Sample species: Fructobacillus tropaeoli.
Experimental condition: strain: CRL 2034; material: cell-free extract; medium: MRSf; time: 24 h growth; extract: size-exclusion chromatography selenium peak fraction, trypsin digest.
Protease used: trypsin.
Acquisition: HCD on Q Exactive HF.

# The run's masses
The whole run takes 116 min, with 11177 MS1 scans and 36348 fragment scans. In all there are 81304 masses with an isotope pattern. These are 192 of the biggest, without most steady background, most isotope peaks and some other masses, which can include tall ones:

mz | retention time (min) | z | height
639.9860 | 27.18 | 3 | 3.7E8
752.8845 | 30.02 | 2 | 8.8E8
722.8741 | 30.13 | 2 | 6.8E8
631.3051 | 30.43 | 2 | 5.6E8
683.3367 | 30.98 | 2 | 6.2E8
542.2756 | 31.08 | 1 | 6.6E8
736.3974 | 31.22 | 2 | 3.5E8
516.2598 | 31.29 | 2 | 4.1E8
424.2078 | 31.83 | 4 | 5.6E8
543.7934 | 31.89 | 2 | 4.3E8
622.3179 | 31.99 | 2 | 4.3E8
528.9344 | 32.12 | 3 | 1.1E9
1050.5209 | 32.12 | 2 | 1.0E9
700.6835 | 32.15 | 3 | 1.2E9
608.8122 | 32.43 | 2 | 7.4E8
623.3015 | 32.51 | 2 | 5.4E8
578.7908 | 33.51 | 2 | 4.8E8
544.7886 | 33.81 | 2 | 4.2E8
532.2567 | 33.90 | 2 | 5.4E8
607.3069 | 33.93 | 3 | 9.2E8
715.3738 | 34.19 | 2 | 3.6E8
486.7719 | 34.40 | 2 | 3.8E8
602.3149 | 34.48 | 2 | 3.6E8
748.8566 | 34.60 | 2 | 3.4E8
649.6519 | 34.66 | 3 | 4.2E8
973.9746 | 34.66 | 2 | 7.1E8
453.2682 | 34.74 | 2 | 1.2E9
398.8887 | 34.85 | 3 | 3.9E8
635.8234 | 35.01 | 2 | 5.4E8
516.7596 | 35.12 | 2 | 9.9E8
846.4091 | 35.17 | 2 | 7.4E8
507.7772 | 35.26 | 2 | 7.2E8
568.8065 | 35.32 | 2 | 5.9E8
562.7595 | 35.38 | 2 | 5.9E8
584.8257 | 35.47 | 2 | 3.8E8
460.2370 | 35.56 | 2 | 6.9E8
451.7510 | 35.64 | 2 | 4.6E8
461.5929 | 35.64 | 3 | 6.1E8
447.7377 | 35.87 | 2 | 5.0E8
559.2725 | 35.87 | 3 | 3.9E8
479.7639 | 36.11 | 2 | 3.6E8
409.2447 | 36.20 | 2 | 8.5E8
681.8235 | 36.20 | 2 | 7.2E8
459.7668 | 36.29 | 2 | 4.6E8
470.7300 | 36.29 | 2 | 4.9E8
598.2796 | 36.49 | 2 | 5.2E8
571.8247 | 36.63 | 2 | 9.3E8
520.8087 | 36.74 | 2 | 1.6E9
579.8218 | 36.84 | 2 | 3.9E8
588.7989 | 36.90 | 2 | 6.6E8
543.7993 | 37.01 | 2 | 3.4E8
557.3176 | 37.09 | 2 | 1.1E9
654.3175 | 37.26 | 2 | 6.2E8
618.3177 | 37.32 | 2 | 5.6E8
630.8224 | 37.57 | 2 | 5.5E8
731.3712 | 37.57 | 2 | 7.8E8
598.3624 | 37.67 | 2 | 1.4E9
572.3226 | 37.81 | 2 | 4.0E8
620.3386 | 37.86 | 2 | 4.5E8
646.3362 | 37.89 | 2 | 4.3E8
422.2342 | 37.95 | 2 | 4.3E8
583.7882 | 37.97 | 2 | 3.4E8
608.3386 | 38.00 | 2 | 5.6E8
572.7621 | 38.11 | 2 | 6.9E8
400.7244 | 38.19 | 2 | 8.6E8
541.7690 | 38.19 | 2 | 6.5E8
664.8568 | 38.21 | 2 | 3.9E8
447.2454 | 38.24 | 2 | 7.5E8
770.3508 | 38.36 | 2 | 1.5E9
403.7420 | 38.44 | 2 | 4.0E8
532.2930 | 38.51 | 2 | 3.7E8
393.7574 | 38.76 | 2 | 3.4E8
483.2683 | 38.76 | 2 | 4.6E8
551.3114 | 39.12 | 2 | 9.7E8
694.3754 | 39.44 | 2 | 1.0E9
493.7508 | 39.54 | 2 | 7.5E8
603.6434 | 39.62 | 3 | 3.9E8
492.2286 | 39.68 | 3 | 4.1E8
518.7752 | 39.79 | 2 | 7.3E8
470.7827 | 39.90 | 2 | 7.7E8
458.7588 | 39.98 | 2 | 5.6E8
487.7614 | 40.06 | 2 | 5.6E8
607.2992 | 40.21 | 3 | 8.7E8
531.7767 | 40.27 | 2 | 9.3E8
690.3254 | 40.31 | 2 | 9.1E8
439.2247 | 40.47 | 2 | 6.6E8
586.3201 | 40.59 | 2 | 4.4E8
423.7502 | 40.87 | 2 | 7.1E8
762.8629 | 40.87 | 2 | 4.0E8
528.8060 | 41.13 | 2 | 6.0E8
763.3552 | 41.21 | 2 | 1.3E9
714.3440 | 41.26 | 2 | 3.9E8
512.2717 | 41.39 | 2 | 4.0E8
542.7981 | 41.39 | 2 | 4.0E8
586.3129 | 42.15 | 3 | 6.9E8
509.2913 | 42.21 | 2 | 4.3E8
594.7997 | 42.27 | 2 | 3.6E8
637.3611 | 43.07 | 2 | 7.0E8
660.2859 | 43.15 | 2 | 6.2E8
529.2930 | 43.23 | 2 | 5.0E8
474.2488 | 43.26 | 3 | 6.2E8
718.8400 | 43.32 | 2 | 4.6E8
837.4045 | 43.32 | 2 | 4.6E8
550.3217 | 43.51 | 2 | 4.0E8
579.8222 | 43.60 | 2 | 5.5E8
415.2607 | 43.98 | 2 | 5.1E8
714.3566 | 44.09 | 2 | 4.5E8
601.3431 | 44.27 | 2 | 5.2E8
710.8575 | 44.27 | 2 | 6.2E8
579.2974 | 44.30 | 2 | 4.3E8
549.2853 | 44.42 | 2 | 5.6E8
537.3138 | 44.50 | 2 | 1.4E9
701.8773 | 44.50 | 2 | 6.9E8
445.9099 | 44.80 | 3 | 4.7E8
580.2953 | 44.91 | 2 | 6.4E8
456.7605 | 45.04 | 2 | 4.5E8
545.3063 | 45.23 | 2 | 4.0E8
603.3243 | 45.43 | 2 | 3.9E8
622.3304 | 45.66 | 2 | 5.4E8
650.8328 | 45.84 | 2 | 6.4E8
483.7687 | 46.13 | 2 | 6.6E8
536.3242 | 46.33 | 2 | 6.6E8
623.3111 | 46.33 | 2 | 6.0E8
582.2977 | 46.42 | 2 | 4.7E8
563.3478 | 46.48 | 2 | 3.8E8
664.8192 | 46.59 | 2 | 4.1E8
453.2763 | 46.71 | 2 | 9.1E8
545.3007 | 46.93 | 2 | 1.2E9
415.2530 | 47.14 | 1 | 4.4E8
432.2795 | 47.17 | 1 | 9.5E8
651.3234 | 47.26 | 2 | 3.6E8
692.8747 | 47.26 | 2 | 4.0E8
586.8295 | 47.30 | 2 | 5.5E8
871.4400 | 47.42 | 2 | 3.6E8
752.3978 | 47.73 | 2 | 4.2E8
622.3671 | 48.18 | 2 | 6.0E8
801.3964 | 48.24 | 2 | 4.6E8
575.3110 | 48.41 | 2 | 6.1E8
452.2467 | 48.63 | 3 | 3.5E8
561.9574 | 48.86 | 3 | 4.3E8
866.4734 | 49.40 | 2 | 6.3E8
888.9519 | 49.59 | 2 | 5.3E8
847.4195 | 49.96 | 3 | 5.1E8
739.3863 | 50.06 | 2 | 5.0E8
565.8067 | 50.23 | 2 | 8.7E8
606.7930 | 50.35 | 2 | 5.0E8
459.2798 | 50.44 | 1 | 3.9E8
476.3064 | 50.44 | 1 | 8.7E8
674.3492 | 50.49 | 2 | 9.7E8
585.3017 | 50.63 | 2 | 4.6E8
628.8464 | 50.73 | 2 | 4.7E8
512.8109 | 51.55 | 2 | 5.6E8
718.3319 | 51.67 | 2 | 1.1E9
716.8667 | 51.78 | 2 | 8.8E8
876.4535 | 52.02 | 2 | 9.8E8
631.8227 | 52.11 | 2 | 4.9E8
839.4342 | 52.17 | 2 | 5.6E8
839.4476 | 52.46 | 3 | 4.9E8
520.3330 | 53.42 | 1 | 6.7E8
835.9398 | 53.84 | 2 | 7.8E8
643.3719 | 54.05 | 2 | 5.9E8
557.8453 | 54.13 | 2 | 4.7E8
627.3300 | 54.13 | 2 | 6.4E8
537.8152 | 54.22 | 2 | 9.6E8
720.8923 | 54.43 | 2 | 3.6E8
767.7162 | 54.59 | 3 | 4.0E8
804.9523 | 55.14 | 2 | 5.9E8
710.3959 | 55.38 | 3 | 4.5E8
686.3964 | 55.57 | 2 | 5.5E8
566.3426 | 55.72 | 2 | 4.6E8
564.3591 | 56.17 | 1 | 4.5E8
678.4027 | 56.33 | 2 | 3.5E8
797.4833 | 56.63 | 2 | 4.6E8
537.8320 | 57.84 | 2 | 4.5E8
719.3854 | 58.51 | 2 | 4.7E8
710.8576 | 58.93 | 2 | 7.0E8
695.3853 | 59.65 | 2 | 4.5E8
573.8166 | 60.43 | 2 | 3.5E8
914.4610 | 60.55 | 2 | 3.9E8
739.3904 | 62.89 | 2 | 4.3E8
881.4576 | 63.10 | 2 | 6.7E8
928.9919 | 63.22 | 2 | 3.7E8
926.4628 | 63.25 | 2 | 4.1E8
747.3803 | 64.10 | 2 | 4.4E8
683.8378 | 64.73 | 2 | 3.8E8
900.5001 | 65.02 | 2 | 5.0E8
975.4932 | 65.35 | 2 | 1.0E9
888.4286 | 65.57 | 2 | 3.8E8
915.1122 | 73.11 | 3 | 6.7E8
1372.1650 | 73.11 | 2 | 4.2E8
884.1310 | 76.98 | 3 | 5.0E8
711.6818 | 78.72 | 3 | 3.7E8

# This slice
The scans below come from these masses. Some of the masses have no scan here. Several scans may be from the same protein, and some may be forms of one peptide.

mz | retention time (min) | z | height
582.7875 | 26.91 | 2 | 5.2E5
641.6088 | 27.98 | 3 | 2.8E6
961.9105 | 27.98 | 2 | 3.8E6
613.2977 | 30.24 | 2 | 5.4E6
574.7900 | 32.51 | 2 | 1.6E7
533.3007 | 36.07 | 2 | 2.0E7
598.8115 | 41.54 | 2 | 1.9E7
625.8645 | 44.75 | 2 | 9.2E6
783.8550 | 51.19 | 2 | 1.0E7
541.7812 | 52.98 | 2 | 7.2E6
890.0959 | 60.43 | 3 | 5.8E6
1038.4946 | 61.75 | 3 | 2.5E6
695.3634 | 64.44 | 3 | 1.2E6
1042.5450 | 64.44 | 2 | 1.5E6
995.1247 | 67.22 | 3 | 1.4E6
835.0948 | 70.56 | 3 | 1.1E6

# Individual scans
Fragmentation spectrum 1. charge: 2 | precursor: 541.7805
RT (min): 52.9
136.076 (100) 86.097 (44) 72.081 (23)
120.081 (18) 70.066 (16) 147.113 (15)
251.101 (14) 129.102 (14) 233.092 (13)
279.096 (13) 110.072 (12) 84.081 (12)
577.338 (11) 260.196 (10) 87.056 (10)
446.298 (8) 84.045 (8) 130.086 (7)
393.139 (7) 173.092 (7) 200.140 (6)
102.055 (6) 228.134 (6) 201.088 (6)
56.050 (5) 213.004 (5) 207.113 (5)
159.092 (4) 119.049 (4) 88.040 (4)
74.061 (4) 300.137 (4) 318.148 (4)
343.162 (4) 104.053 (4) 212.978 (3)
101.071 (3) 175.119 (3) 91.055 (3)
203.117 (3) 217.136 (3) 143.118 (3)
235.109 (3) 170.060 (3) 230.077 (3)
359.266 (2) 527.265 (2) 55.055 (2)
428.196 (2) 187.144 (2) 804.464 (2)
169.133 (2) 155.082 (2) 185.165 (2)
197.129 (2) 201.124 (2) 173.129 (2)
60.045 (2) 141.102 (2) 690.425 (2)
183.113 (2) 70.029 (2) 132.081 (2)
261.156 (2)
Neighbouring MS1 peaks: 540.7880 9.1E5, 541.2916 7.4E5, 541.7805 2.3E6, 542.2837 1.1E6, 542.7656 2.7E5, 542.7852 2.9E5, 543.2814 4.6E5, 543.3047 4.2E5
Fragment annotation: 60.045 = immonium S, 72.081 = immonium V, 84.081 = immonium K-NH3, 86.097 = immonium L/I, 87.056 = immonium N, 88.040 = immonium D, 104.053 = immonium M, 129.102 = y1-H2O, 130.086 = y1-NH3, 136.076 = immonium Y, 147.113 = y1, 200.140 = int NI-CO, 228.134 = int NI, 230.077 = int DN, 251.101 = a2, 260.196 = y2, 279.096 = b2, 300.137 = int MSV-H2O, 318.148 = int MSV, 343.162 = int DNI, 359.266 = y3, 393.139 = b3, 446.298 = y4, 577.338 = y5, 690.425 = y6, 804.464 = y7
ID: YDNIMSVLK
Match confidence: 0.99
Close rivals: none found
Source protein: Arabinogalactan endo-beta-1,4-galactanase (R53137_KAKDMLNK_00482, A0ABN9YN89)

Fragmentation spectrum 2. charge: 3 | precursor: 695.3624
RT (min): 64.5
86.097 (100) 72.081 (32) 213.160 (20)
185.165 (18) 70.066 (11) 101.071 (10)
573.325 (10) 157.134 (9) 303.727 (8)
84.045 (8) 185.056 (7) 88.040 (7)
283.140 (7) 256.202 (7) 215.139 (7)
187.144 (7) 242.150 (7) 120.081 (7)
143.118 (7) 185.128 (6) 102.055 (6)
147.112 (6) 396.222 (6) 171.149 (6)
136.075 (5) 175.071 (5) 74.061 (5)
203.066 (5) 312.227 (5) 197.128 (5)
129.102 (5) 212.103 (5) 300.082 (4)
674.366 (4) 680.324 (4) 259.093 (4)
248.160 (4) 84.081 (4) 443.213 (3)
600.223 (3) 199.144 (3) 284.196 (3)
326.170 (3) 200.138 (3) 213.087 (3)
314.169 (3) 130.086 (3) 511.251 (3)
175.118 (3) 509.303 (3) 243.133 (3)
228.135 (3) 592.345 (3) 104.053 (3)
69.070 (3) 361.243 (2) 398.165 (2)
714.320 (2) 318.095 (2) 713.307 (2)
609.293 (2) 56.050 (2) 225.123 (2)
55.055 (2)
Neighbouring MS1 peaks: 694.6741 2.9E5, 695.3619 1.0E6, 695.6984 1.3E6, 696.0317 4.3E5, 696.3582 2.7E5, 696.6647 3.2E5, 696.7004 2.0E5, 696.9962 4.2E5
Fragment annotation: 70.066 = immonium P, 74.061 = y1++, 84.045 = immonium E-H2O, 84.081 = immonium K-NH3, 86.097 = immonium L/I, 88.040 = a1, 101.071 = immonium Q, 102.055 = immonium E, 129.102 = y1-H2O, 130.086 = y1-NH3, 147.112 = y1, 157.134 = int AL-CO, 175.071 = a2, 185.056 = b2-H2O, 185.128 = int AL, 187.144 = int IT-CO, 197.128 = int IT-H2O, 203.066 = b2, 212.103 = int PN, 213.087 = int DP, 215.139 = int IT, 225.123 = int LE-H2O, 242.150 = int IQ, 243.133 = int LE, 248.160 = y2, 283.140 = int PNA, 300.082 = b3-H2O, 318.095 = b3, 326.170 = int PDL, 361.243 = y3, 396.222 = int PNAL, 398.165 = int DPNA, 509.303 = int PNALI, 573.325 = y5, 600.223 = b6, 674.366 = y6, 713.307 = b7
ID: DSDPNALITIQLETPDLTK
Match confidence: 0.99
Close rivals: none found
Source protein: Arabinogalactan endo-beta-1,4-galactanase (R53137_KAKDMLNK_00482, A0ABN9YN89)

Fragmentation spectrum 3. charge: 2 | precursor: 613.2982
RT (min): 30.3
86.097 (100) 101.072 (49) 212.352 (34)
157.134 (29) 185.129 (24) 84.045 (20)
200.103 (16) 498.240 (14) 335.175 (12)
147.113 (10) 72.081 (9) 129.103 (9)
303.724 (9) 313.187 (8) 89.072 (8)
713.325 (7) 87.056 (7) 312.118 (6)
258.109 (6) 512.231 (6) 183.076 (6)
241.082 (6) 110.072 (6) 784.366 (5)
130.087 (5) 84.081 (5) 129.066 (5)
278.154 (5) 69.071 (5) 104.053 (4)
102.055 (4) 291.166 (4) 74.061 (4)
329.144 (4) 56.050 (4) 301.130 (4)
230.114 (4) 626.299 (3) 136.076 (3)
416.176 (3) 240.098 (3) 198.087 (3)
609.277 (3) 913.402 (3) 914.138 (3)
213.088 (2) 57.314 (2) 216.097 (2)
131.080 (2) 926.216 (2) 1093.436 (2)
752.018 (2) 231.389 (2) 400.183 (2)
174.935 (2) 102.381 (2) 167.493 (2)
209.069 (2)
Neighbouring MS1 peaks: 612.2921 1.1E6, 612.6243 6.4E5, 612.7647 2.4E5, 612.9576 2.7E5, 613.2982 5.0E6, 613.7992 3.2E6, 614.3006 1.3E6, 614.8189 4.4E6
Fragment annotation: 84.045 = immonium E-H2O, 84.081 = immonium K-NH3, 86.097 = immonium L/I, 101.072 = immonium Q, 102.055 = immonium E, 104.053 = immonium M, 129.103 = y1-H2O, 130.087 = y1-NH3, 136.076 = immonium Y, 147.113 = y1, 157.134 = a2, 185.129 = b2, 198.087 = int SQ-H2O, 200.103 = int AQ, 216.097 = int SQ, 230.114 = int QE-CO, 240.098 = int QE-H2O, 258.109 = int QE, 278.154 = y2, 313.187 = b3, 329.144 = int AQE, 335.175 = y3, 400.183 = int AQEA, 416.176 = int QEAS, 498.240 = y4, 512.231 = y9-H2O++, 609.277 = y5-NH3, 626.299 = y5, 713.325 = y6, 784.366 = y7, 913.402 = y8
ID: IAQEASQYGMK
Match confidence: 0.99
Close rivals: none found
Source protein: Arabinogalactan endo-beta-1,4-galactanase (R53137_KAKDMLNK_00482, A0ABN9YN89)

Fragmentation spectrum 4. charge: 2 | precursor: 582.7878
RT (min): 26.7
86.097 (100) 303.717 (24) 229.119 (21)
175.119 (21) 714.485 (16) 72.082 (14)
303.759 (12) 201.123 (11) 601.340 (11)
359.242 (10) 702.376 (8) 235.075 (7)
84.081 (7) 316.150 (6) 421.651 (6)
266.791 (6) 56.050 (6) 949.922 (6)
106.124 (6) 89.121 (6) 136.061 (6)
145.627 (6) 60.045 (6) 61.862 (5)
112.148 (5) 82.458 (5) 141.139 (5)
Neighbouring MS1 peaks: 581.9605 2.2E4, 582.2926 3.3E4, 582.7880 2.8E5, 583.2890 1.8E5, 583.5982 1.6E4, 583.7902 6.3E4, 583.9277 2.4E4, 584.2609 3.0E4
Fragment annotation: 60.045 = immonium S, 86.097 = immonium L/I, 175.119 = y1, 201.123 = a2, 229.119 = b2, 235.075 = int SM[+15.9949], 316.150 = b3, 359.242 = y3, 601.340 = y5
ID: IDSM[+15.9949]TNQAIR
Match confidence: 0.99
Close rivals: none found
Source protein: Arabinogalactan endo-beta-1,4-galactanase (R53137_KAKDMLNK_00482, A0ABN9YN89)

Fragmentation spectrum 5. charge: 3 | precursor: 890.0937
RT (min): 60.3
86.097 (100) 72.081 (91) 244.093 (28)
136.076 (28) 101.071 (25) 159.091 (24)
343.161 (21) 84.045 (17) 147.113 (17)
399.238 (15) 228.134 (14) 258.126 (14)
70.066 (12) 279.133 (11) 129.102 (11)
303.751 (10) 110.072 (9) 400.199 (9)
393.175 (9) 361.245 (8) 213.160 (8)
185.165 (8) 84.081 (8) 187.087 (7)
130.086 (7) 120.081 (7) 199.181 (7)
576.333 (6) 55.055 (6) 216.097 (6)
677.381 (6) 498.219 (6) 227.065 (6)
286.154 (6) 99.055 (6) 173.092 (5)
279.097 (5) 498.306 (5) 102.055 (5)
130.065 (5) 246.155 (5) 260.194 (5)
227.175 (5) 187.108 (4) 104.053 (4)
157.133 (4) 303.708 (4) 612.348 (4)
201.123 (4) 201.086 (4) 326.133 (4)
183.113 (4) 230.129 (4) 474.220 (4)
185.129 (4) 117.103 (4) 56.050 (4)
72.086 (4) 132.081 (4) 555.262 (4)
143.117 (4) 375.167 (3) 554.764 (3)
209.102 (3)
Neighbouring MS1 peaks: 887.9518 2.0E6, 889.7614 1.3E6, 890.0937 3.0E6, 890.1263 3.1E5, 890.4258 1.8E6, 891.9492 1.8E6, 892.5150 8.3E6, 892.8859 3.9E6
Fragment annotation: 72.081 = immonium V, 84.045 = immonium E-H2O, 84.081 = immonium K-NH3, 86.097 = immonium L/I, 101.071 = immonium Q, 102.055 = immonium E, 110.072 = immonium H, 129.102 = y1-H2O, 130.086 = y1-NH3, 136.076 = immonium Y, 147.113 = y1, 159.091 = immonium W, 185.165 = int LV-CO, 213.160 = int LV, 216.097 = int SQ, 228.134 = int VQ, 230.129 = a2, 244.093 = int QD, 258.126 = b2, 260.194 = y2, 279.097 = int YD, 343.161 = int VQD, 361.245 = y3, 498.219 = b9++, 554.764 = b10++, 555.262 = b10++ 13C, 576.333 = y5, 677.381 = y6
ID: AWAGHSQEQLVQDVYDYTSQTIK via the M+1 peak
Match confidence: 0.65
Close rivals: none of these, 0.35
Source protein: Arabinogalactan endo-beta-1,4-galactanase (R53137_KAKDMLNK_00482, A0ABN9YN89), if the peptide is right

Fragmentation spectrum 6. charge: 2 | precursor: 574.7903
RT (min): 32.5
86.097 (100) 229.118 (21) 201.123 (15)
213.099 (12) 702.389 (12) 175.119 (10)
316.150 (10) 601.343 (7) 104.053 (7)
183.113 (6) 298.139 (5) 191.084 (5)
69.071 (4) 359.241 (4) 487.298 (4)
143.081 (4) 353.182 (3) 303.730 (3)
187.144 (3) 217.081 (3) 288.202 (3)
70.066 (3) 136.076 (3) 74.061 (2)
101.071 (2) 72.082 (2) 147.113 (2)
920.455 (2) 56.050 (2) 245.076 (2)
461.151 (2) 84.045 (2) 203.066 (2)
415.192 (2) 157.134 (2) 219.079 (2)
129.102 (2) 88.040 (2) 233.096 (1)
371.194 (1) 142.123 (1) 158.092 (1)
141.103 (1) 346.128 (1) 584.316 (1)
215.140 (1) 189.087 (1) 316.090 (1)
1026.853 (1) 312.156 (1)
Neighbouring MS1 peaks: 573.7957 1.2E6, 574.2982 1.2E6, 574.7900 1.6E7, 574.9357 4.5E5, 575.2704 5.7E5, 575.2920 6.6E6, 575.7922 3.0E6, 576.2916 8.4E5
Against scan 4, the neutral mass is about 15.99 Da lighter. The peaks in common include that scan's b2, b3, y1, y3 and y5.
Fragment annotation: 74.061 = immonium T, 84.045 = immonium Q-NH3, 86.097 = immonium L/I, 88.040 = immonium D, 101.071 = immonium Q, 104.053 = immonium M, 158.092 = y1-NH3, 175.119 = y1, 191.084 = int SM-CO, 201.123 = a2, 203.066 = int DS, 219.079 = int SM, 229.118 = b2, 233.096 = int MT, 288.202 = y2, 298.139 = b3-H2O, 316.150 = b3, 359.241 = y3, 415.192 = int TNQA, 487.298 = y4, 584.316 = y5-NH3, 601.343 = y5, 702.389 = y6, 920.455 = y8
ID: IDSMTNQAIR
Match confidence: 0.99
Close rivals: none found
Source protein: Arabinogalactan endo-beta-1,4-galactanase (R53137_KAKDMLNK_00482, A0ABN9YN89)

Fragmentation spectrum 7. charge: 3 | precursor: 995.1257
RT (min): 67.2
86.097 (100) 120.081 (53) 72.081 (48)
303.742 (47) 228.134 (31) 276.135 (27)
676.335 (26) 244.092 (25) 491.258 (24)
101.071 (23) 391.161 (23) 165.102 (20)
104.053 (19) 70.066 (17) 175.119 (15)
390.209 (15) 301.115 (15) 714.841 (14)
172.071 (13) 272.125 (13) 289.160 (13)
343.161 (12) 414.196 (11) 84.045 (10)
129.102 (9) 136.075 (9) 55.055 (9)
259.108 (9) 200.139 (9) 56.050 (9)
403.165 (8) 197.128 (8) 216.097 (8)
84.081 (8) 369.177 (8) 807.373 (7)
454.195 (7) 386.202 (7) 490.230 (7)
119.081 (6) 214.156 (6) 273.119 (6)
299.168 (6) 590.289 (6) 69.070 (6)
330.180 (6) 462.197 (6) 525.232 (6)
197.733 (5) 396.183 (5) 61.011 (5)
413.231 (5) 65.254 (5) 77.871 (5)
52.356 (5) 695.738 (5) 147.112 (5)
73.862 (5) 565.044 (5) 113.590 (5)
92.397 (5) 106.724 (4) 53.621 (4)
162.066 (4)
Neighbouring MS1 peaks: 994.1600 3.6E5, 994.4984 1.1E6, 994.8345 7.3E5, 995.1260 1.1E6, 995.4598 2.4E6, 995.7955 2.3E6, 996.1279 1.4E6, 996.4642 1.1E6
Fragment annotation: 72.081 = immonium V, 84.045 = immonium E-H2O, 86.097 = immonium L/I, 101.071 = immonium Q, 104.053 = immonium M, 120.081 = immonium F, 172.071 = int GN, 175.119 = y1, 200.139 = int VQ-CO, 216.097 = int TN, 228.134 = int VQ, 244.092 = int QD, 259.108 = b2-NH3, 272.125 = int GVD, 273.119 = int TNG, 276.135 = b2, 289.160 = y2, 299.168 = int QIG, 301.115 = int GNE, 343.161 = int DAGV, 386.202 = int ITNG, 390.209 = y3, 391.161 = b3, 403.165 = int DVGM, 414.196 = int IGNE, 462.197 = b4, 491.258 = y4, 676.335 = y6, 807.373 = y7
ID: FQDAGVDVGMVQIGNEITNGMMGQTTNR
Match confidence: 0.90
Close rivals: none found
Source protein: Arabinogalactan endo-beta-1,4-galactanase (R53137_KAKDMLNK_00482, A0ABN9YN89)

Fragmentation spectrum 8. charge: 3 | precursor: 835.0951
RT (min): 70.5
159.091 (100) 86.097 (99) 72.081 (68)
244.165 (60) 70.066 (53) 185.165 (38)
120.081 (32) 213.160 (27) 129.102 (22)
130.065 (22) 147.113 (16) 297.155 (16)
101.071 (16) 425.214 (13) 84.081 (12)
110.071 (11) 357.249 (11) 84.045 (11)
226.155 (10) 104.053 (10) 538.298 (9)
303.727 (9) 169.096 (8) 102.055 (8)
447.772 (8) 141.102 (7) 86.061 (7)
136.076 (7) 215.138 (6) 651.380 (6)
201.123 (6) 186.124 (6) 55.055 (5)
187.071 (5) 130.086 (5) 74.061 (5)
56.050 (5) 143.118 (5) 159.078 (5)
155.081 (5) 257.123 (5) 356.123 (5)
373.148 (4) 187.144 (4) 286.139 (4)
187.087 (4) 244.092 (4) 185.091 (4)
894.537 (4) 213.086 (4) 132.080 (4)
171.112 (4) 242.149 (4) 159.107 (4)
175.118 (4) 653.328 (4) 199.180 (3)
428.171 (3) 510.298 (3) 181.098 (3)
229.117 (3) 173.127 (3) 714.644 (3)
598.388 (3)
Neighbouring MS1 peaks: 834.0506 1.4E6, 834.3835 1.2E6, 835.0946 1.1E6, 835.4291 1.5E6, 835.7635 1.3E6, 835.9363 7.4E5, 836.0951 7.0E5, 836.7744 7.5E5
Fragment annotation: 70.066 = immonium P, 72.081 = immonium V, 74.061 = y1++, 84.045 = immonium Q-NH3, 84.081 = immonium K-NH3, 86.097 = immonium L/I, 101.071 = immonium Q, 110.071 = immonium H, 120.081 = immonium F, 129.102 = y1-H2O, 130.086 = y1-NH3, 136.076 = immonium Y, 141.102 = int PA-CO, 147.113 = y1, 159.078 = int AD-CO, 159.091 = immonium W, 169.096 = int PA, 185.091 = int DP-CO, 185.165 = a2, 187.071 = int AD, 201.123 = int LD-CO, 213.086 = int DP, 213.160 = b2, 226.155 = y2-H2O, 229.117 = int LD, 242.149 = int QI, 244.165 = y2, 257.123 = int QQ, 297.155 = int PAQ, 357.249 = y3, 373.148 = int WAD, 425.214 = int PAQQ, 447.772 = y8++, 538.298 = int PAQQI, 598.388 = y5, 651.380 = int PAQQIL, 894.537 = y8
ID: VLLDFHYSDFWADPAQQILPK
Match confidence: 0.90
Close rivals: none found
Source protein: Arabinogalactan endo-beta-1,4-galactanase (R53137_KAKDMLNK_00482, A0ABN9YN89)

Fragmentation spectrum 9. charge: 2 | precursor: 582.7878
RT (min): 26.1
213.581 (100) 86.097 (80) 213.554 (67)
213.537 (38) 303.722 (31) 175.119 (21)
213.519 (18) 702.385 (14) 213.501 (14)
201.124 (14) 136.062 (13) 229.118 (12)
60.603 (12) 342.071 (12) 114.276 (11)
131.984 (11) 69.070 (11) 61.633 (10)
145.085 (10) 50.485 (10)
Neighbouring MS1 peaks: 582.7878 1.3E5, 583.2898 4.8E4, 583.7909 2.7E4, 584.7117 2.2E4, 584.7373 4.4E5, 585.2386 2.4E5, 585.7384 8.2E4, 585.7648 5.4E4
Against scan 6, the neutral mass is about 15.99 Da heavier. The peaks in common include scan 6's b2, y1 and y6.
Fragment annotation: 86.097 = immonium L/I, 175.119 = y1, 201.124 = a2, 229.118 = b2, 702.385 = y6
ID: IDSM[+15.9949]TNQAIR
Match confidence: 0.90
Close rivals: none found
Source protein: Arabinogalactan endo-beta-1,4-galactanase (R53137_KAKDMLNK_00482, A0ABN9YN89)

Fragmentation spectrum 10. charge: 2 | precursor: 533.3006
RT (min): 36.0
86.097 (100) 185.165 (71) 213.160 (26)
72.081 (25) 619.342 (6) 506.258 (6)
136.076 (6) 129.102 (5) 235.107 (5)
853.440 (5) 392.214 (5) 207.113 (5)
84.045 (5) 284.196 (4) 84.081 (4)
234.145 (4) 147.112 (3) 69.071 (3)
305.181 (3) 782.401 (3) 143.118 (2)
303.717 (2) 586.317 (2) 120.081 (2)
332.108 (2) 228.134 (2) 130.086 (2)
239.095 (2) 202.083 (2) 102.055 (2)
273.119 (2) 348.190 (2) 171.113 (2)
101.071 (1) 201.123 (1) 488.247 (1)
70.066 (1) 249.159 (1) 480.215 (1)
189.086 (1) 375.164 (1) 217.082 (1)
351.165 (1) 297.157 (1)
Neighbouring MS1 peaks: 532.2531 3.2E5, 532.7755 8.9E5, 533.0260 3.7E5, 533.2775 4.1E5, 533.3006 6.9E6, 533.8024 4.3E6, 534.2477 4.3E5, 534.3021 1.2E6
Fragment annotation: 72.081 = immonium V, 84.081 = immonium K-NH3, 86.097 = immonium L/I, 129.102 = y1-H2O, 130.086 = y1-NH3, 136.076 = immonium Y, 143.118 = int VA-CO, 147.112 = y1, 171.113 = int VA, 185.165 = a2, 202.083 = int NS, 207.113 = int AY-CO, 213.160 = b2, 228.134 = int LN, 234.145 = y2, 235.107 = int AY, 273.119 = int NSA, 284.196 = b3, 305.181 = y3, 348.190 = int AYL, 392.214 = y4, 488.247 = y5-H2O, 506.258 = y5, 619.342 = y6, 782.401 = y7, 853.440 = y8
ID: IVAYLNSASK
Match confidence: 0.99
Close rivals: none found
Source protein: Arabinogalactan endo-beta-1,4-galactanase (R53137_KAKDMLNK_00482, A0ABN9YN89)

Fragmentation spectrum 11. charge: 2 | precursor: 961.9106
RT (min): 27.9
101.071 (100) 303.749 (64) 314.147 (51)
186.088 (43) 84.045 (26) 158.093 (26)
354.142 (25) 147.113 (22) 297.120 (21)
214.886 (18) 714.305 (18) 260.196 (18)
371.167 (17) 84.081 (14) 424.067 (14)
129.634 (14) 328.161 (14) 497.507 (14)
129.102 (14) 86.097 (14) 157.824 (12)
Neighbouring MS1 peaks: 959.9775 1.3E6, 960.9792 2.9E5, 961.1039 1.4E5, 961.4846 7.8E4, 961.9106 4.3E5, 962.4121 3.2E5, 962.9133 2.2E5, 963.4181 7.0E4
Fragment annotation: 84.045 = immonium Q-NH3, 84.081 = immonium K-NH3, 86.097 = immonium L/I, 101.071 = immonium Q, 129.102 = y1-H2O, 147.113 = y1, 158.093 = a2, 186.088 = b2, 260.196 = y2, 297.120 = b3-NH3, 314.147 = b3, 354.142 = b4-NH3, 371.167 = b4
ID: NAQGQGYGGGDNDADQDLK
Match confidence: 0.90
Close rivals: none found
Source protein: Arabinogalactan endo-beta-1,4-galactanase (R53137_KAKDMLNK_00482, A0ABN9YN89)

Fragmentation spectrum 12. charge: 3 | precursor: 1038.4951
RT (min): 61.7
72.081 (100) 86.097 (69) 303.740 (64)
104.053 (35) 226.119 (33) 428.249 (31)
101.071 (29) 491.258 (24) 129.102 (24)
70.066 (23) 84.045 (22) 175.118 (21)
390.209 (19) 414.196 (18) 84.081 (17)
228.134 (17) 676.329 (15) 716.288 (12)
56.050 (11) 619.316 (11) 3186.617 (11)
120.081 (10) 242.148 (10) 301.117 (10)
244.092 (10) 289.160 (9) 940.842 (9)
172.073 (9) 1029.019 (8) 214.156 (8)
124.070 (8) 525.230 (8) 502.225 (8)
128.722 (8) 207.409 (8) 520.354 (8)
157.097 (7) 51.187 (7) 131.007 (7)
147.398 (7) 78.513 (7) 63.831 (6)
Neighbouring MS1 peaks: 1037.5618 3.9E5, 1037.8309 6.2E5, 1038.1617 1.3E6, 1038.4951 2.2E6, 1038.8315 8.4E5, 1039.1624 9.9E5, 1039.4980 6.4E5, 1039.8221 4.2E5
Fragment annotation: 72.081 = immonium V, 84.045 = immonium E-H2O, 84.081 = immonium K-NH3, 86.097 = immonium L/I, 101.071 = immonium Q, 104.053 = immonium M, 120.081 = immonium F, 129.102 = int GV-CO, 157.097 = int GV, 172.073 = int GN, 175.118 = y1, 214.156 = int QI-CO, 228.134 = int VQ, 242.148 = int QI, 244.092 = int QD, 289.160 = y2, 390.209 = y3, 414.196 = int IGNE, 491.258 = y4, 502.225 = b4-NH3, 619.316 = y5, 676.329 = y6
ID: KFQDAGVDVGMVQIGNEITNGMMGQTTNR via the M+2 peak
Match confidence: 0.55
Close rivals: none of these, 0.45
Source protein: Arabinogalactan endo-beta-1,4-galactanase (R53137_KAKDMLNK_00482, A0ABN9YN89), if the peptide is right

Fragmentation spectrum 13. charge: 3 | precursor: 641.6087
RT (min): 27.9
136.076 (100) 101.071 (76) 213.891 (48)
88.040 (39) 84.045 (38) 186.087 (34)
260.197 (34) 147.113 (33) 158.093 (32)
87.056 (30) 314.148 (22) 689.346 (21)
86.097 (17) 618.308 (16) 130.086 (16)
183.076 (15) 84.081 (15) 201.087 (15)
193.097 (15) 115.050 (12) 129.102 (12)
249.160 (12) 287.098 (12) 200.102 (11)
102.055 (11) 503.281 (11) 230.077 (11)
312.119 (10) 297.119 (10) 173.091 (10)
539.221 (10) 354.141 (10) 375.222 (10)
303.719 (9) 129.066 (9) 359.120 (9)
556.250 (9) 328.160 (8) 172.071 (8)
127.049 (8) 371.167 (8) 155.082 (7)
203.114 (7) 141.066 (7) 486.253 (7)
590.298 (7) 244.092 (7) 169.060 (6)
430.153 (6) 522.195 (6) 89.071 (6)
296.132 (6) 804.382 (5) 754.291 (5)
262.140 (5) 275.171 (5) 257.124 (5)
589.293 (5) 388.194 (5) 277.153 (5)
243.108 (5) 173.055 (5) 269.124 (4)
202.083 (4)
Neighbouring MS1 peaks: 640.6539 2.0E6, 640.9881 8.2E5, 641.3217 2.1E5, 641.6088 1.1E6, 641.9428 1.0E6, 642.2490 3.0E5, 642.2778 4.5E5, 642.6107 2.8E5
The same neutral mass as scan 11, in a different charge state and at about the same time. Shared peaks include that scan's b2, b3, b4, y1 and y2.
Fragment annotation: 84.045 = immonium Q-NH3, 84.081 = immonium K-NH3, 86.097 = immonium L/I, 87.056 = a1, 88.040 = immonium D, 101.071 = immonium Q, 115.050 = int GG, 129.102 = y1-H2O, 130.086 = y1-NH3, 136.076 = immonium Y, 147.113 = y1, 158.093 = a2, 169.060 = b2-NH3, 172.071 = int GGG, 173.055 = int GD, 186.087 = b2, 200.102 = int AQ, 202.083 = int DN-CO, 230.077 = int DN, 243.108 = int GQG, 244.092 = int DQ, 257.124 = int AQG, 260.197 = y2, 287.098 = int GDN, 296.132 = b3-H2O, 297.119 = b3-NH3, 314.148 = b3, 354.141 = b4-NH3, 359.120 = int DQD, 371.167 = b4, 375.222 = y3, 486.253 = y4-NH3, 503.281 = y4, 539.221 = b6-NH3, 556.250 = b6, 618.308 = y5, 689.346 = y6, 804.382 = y7
ID: NAQGQGYGGGDNDADQDLK
Match confidence: 0.99
Close rivals: none found
Source protein: Arabinogalactan endo-beta-1,4-galactanase (R53137_KAKDMLNK_00482, A0ABN9YN89)

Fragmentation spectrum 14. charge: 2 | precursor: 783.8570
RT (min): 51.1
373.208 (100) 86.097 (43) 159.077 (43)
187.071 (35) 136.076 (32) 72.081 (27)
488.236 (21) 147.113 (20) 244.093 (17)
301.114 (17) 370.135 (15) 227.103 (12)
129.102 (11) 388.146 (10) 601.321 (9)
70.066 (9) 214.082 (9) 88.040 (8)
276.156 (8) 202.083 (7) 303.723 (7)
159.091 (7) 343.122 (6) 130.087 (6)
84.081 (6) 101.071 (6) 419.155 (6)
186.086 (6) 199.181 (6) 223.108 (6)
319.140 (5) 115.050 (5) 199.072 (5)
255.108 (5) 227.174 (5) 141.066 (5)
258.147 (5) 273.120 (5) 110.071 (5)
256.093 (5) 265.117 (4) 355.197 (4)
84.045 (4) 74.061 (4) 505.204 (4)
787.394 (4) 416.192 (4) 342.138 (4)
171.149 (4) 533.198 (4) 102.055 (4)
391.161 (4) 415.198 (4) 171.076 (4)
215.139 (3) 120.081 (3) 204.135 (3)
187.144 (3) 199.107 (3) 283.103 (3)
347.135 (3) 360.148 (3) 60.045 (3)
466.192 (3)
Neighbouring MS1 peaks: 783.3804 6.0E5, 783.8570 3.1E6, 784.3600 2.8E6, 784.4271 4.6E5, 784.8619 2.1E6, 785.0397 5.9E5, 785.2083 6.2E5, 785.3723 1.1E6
Fragment annotation: 60.045 = immonium S, 70.066 = immonium P, 74.061 = immonium T, 84.045 = immonium E-H2O, 84.081 = immonium K-NH3, 86.097 = immonium L/I, 88.040 = a1, 102.055 = immonium E, 115.050 = int GG, 129.102 = y1-H2O, 130.087 = y1-NH3, 136.076 = immonium Y, 147.113 = y1, 159.077 = a2, 159.091 = immonium W, 186.086 = int AGG, 187.071 = b2, 199.107 = int PE-CO, 202.083 = int GGS, 227.103 = int PE, 244.093 = b3, 258.147 = y2-H2O, 265.117 = int YT, 273.120 = a4, 276.156 = y2, 283.103 = b4-H2O, 301.114 = b4, 355.197 = y3-H2O, 360.148 = a5, 370.135 = b5-H2O, 373.208 = y3, 388.146 = b5, 415.198 = int WLD, 416.192 = int TGAW, 488.236 = y4, 533.198 = b6-H2O, 601.321 = y5, 787.394 = y6
ID: DAGGSYTGAWLDPEK
Match confidence: 0.99
Close rivals: none found
Source protein: Arabinogalactan endo-beta-1,4-galactanase (R53137_KAKDMLNK_00482, A0ABN9YN89)

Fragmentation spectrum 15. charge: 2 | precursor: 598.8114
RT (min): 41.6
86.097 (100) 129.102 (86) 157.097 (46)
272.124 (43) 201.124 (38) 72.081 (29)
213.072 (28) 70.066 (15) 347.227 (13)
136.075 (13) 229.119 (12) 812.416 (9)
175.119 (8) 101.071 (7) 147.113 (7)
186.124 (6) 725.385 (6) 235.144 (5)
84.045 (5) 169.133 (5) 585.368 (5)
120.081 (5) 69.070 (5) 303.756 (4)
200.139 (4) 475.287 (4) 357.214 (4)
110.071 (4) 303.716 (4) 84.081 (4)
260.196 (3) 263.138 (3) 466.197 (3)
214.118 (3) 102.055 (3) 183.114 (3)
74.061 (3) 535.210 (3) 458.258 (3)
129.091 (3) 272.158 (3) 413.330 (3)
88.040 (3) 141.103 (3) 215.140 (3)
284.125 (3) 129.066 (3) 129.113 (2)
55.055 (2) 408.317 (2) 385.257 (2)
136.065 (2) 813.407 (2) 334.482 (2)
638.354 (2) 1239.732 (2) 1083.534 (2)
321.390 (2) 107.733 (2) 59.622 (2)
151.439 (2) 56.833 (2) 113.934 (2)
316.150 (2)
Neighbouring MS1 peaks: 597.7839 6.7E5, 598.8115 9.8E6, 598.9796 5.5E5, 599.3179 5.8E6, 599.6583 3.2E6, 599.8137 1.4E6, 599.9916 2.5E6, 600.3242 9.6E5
Fragment annotation: 72.081 = immonium V, 84.045 = immonium Q-NH3, 84.081 = immonium K-NH3, 86.097 = immonium L/I, 88.040 = immonium D, 101.071 = immonium Q, 129.102 = a2, 136.075 = immonium Y, 147.113 = y1, 157.097 = b2, 183.114 = int IS-H2O, 201.124 = int IS, 229.119 = int DI, 260.196 = y2, 272.124 = b3, 316.150 = int DIS, 347.227 = y3, 458.258 = y4-NH3, 466.197 = int SSYQ, 475.287 = y4, 638.354 = y5, 725.385 = y6, 812.416 = y7
ID: GVDISSYQSLK
Match confidence: 0.99
Close rivals: none found
Source protein: Arabinogalactan endo-beta-1,4-galactanase (R53137_KAKDMLNK_00482, A0ABN9YN89)

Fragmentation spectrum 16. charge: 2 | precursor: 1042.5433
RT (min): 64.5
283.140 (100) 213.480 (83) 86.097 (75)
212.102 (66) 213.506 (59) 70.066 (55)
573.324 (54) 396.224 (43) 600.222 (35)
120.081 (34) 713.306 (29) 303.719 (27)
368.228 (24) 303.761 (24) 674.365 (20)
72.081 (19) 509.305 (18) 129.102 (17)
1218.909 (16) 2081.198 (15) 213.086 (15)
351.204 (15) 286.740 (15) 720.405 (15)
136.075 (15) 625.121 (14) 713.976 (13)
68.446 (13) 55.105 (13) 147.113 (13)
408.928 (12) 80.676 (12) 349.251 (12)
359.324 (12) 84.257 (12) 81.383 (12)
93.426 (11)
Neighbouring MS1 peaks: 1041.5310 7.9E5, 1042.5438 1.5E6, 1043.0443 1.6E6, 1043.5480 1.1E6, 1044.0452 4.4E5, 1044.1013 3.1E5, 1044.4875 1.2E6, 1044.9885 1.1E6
Same neutral mass as scan 2, at another charge and at about the same time. Shared peaks include scan 2's b6, b7, y1, y5 and y6.
Fragment annotation: 70.066 = immonium P, 86.097 = immonium L/I, 129.102 = y1-H2O, 147.113 = y1, 283.140 = int PNA, 396.224 = int PNAL, 509.305 = int PNALI, 573.324 = y5, 600.222 = b6, 674.365 = y6, 713.306 = b7
ID: DSDPNALITIQLETPDLTK
Match confidence: 0.90
Close rivals: none found
Source protein: Arabinogalactan endo-beta-1,4-galactanase (R53137_KAKDMLNK_00482, A0ABN9YN89)

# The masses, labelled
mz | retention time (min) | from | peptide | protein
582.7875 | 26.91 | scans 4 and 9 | IDSM[+15.9949]TNQAIR | Arabinogalactan endo-beta-1,4-galactanase (A0ABN9YN89)
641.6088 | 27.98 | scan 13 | NAQGQGYGGGDNDADQDLK | Arabinogalactan endo-beta-1,4-galactanase (A0ABN9YN89)
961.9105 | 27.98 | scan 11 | NAQGQGYGGGDNDADQDLK | Arabinogalactan endo-beta-1,4-galactanase (A0ABN9YN89)
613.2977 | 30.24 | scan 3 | IAQEASQYGMK | Arabinogalactan endo-beta-1,4-galactanase (A0ABN9YN89)
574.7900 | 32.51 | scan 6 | IDSMTNQAIR | Arabinogalactan endo-beta-1,4-galactanase (A0ABN9YN89)
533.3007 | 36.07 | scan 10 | IVAYLNSASK | Arabinogalactan endo-beta-1,4-galactanase (A0ABN9YN89)
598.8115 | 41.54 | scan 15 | GVDISSYQSLK | Arabinogalactan endo-beta-1,4-galactanase (A0ABN9YN89)
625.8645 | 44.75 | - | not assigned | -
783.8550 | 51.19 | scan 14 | DAGGSYTGAWLDPEK | Arabinogalactan endo-beta-1,4-galactanase (A0ABN9YN89)
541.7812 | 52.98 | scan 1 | YDNIMSVLK | Arabinogalactan endo-beta-1,4-galactanase (A0ABN9YN89)
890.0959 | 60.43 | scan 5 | AWAGHSQEQLVQDVYDYTSQTIK via the M+1 peak (uncertain) | Arabinogalactan endo-beta-1,4-galactanase (A0ABN9YN89), if the peptide is right
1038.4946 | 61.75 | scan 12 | KFQDAGVDVGMVQIGNEITNGMMGQTTNR via the M+2 peak (uncertain) | Arabinogalactan endo-beta-1,4-galactanase (A0ABN9YN89), if the peptide is right
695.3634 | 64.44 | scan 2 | DSDPNALITIQLETPDLTK | Arabinogalactan endo-beta-1,4-galactanase (A0ABN9YN89)
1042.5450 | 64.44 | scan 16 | DSDPNALITIQLETPDLTK | Arabinogalactan endo-beta-1,4-galactanase (A0ABN9YN89)
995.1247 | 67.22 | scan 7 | FQDAGVDVGMVQIGNEITNGMMGQTTNR | Arabinogalactan endo-beta-1,4-galactanase (A0ABN9YN89)
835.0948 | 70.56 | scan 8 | VLLDFHYSDFWADPAQQILPK | Arabinogalactan endo-beta-1,4-galactanase (A0ABN9YN89)

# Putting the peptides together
- Scans 1, 2, 3, 4, 6, 7, 8, 9, 10, 11, 13, 14, 15 and 16: 10 peptides of Arabinogalactan endo-beta-1,4-galactanase (R53137_KAKDMLNK_00482, A0ABN9YN89). These scans cover residues 616-636, 674-724, 749-791, 795-804 and 808-835 of its 1398 residues. Scans 5 and 12 may belong here too.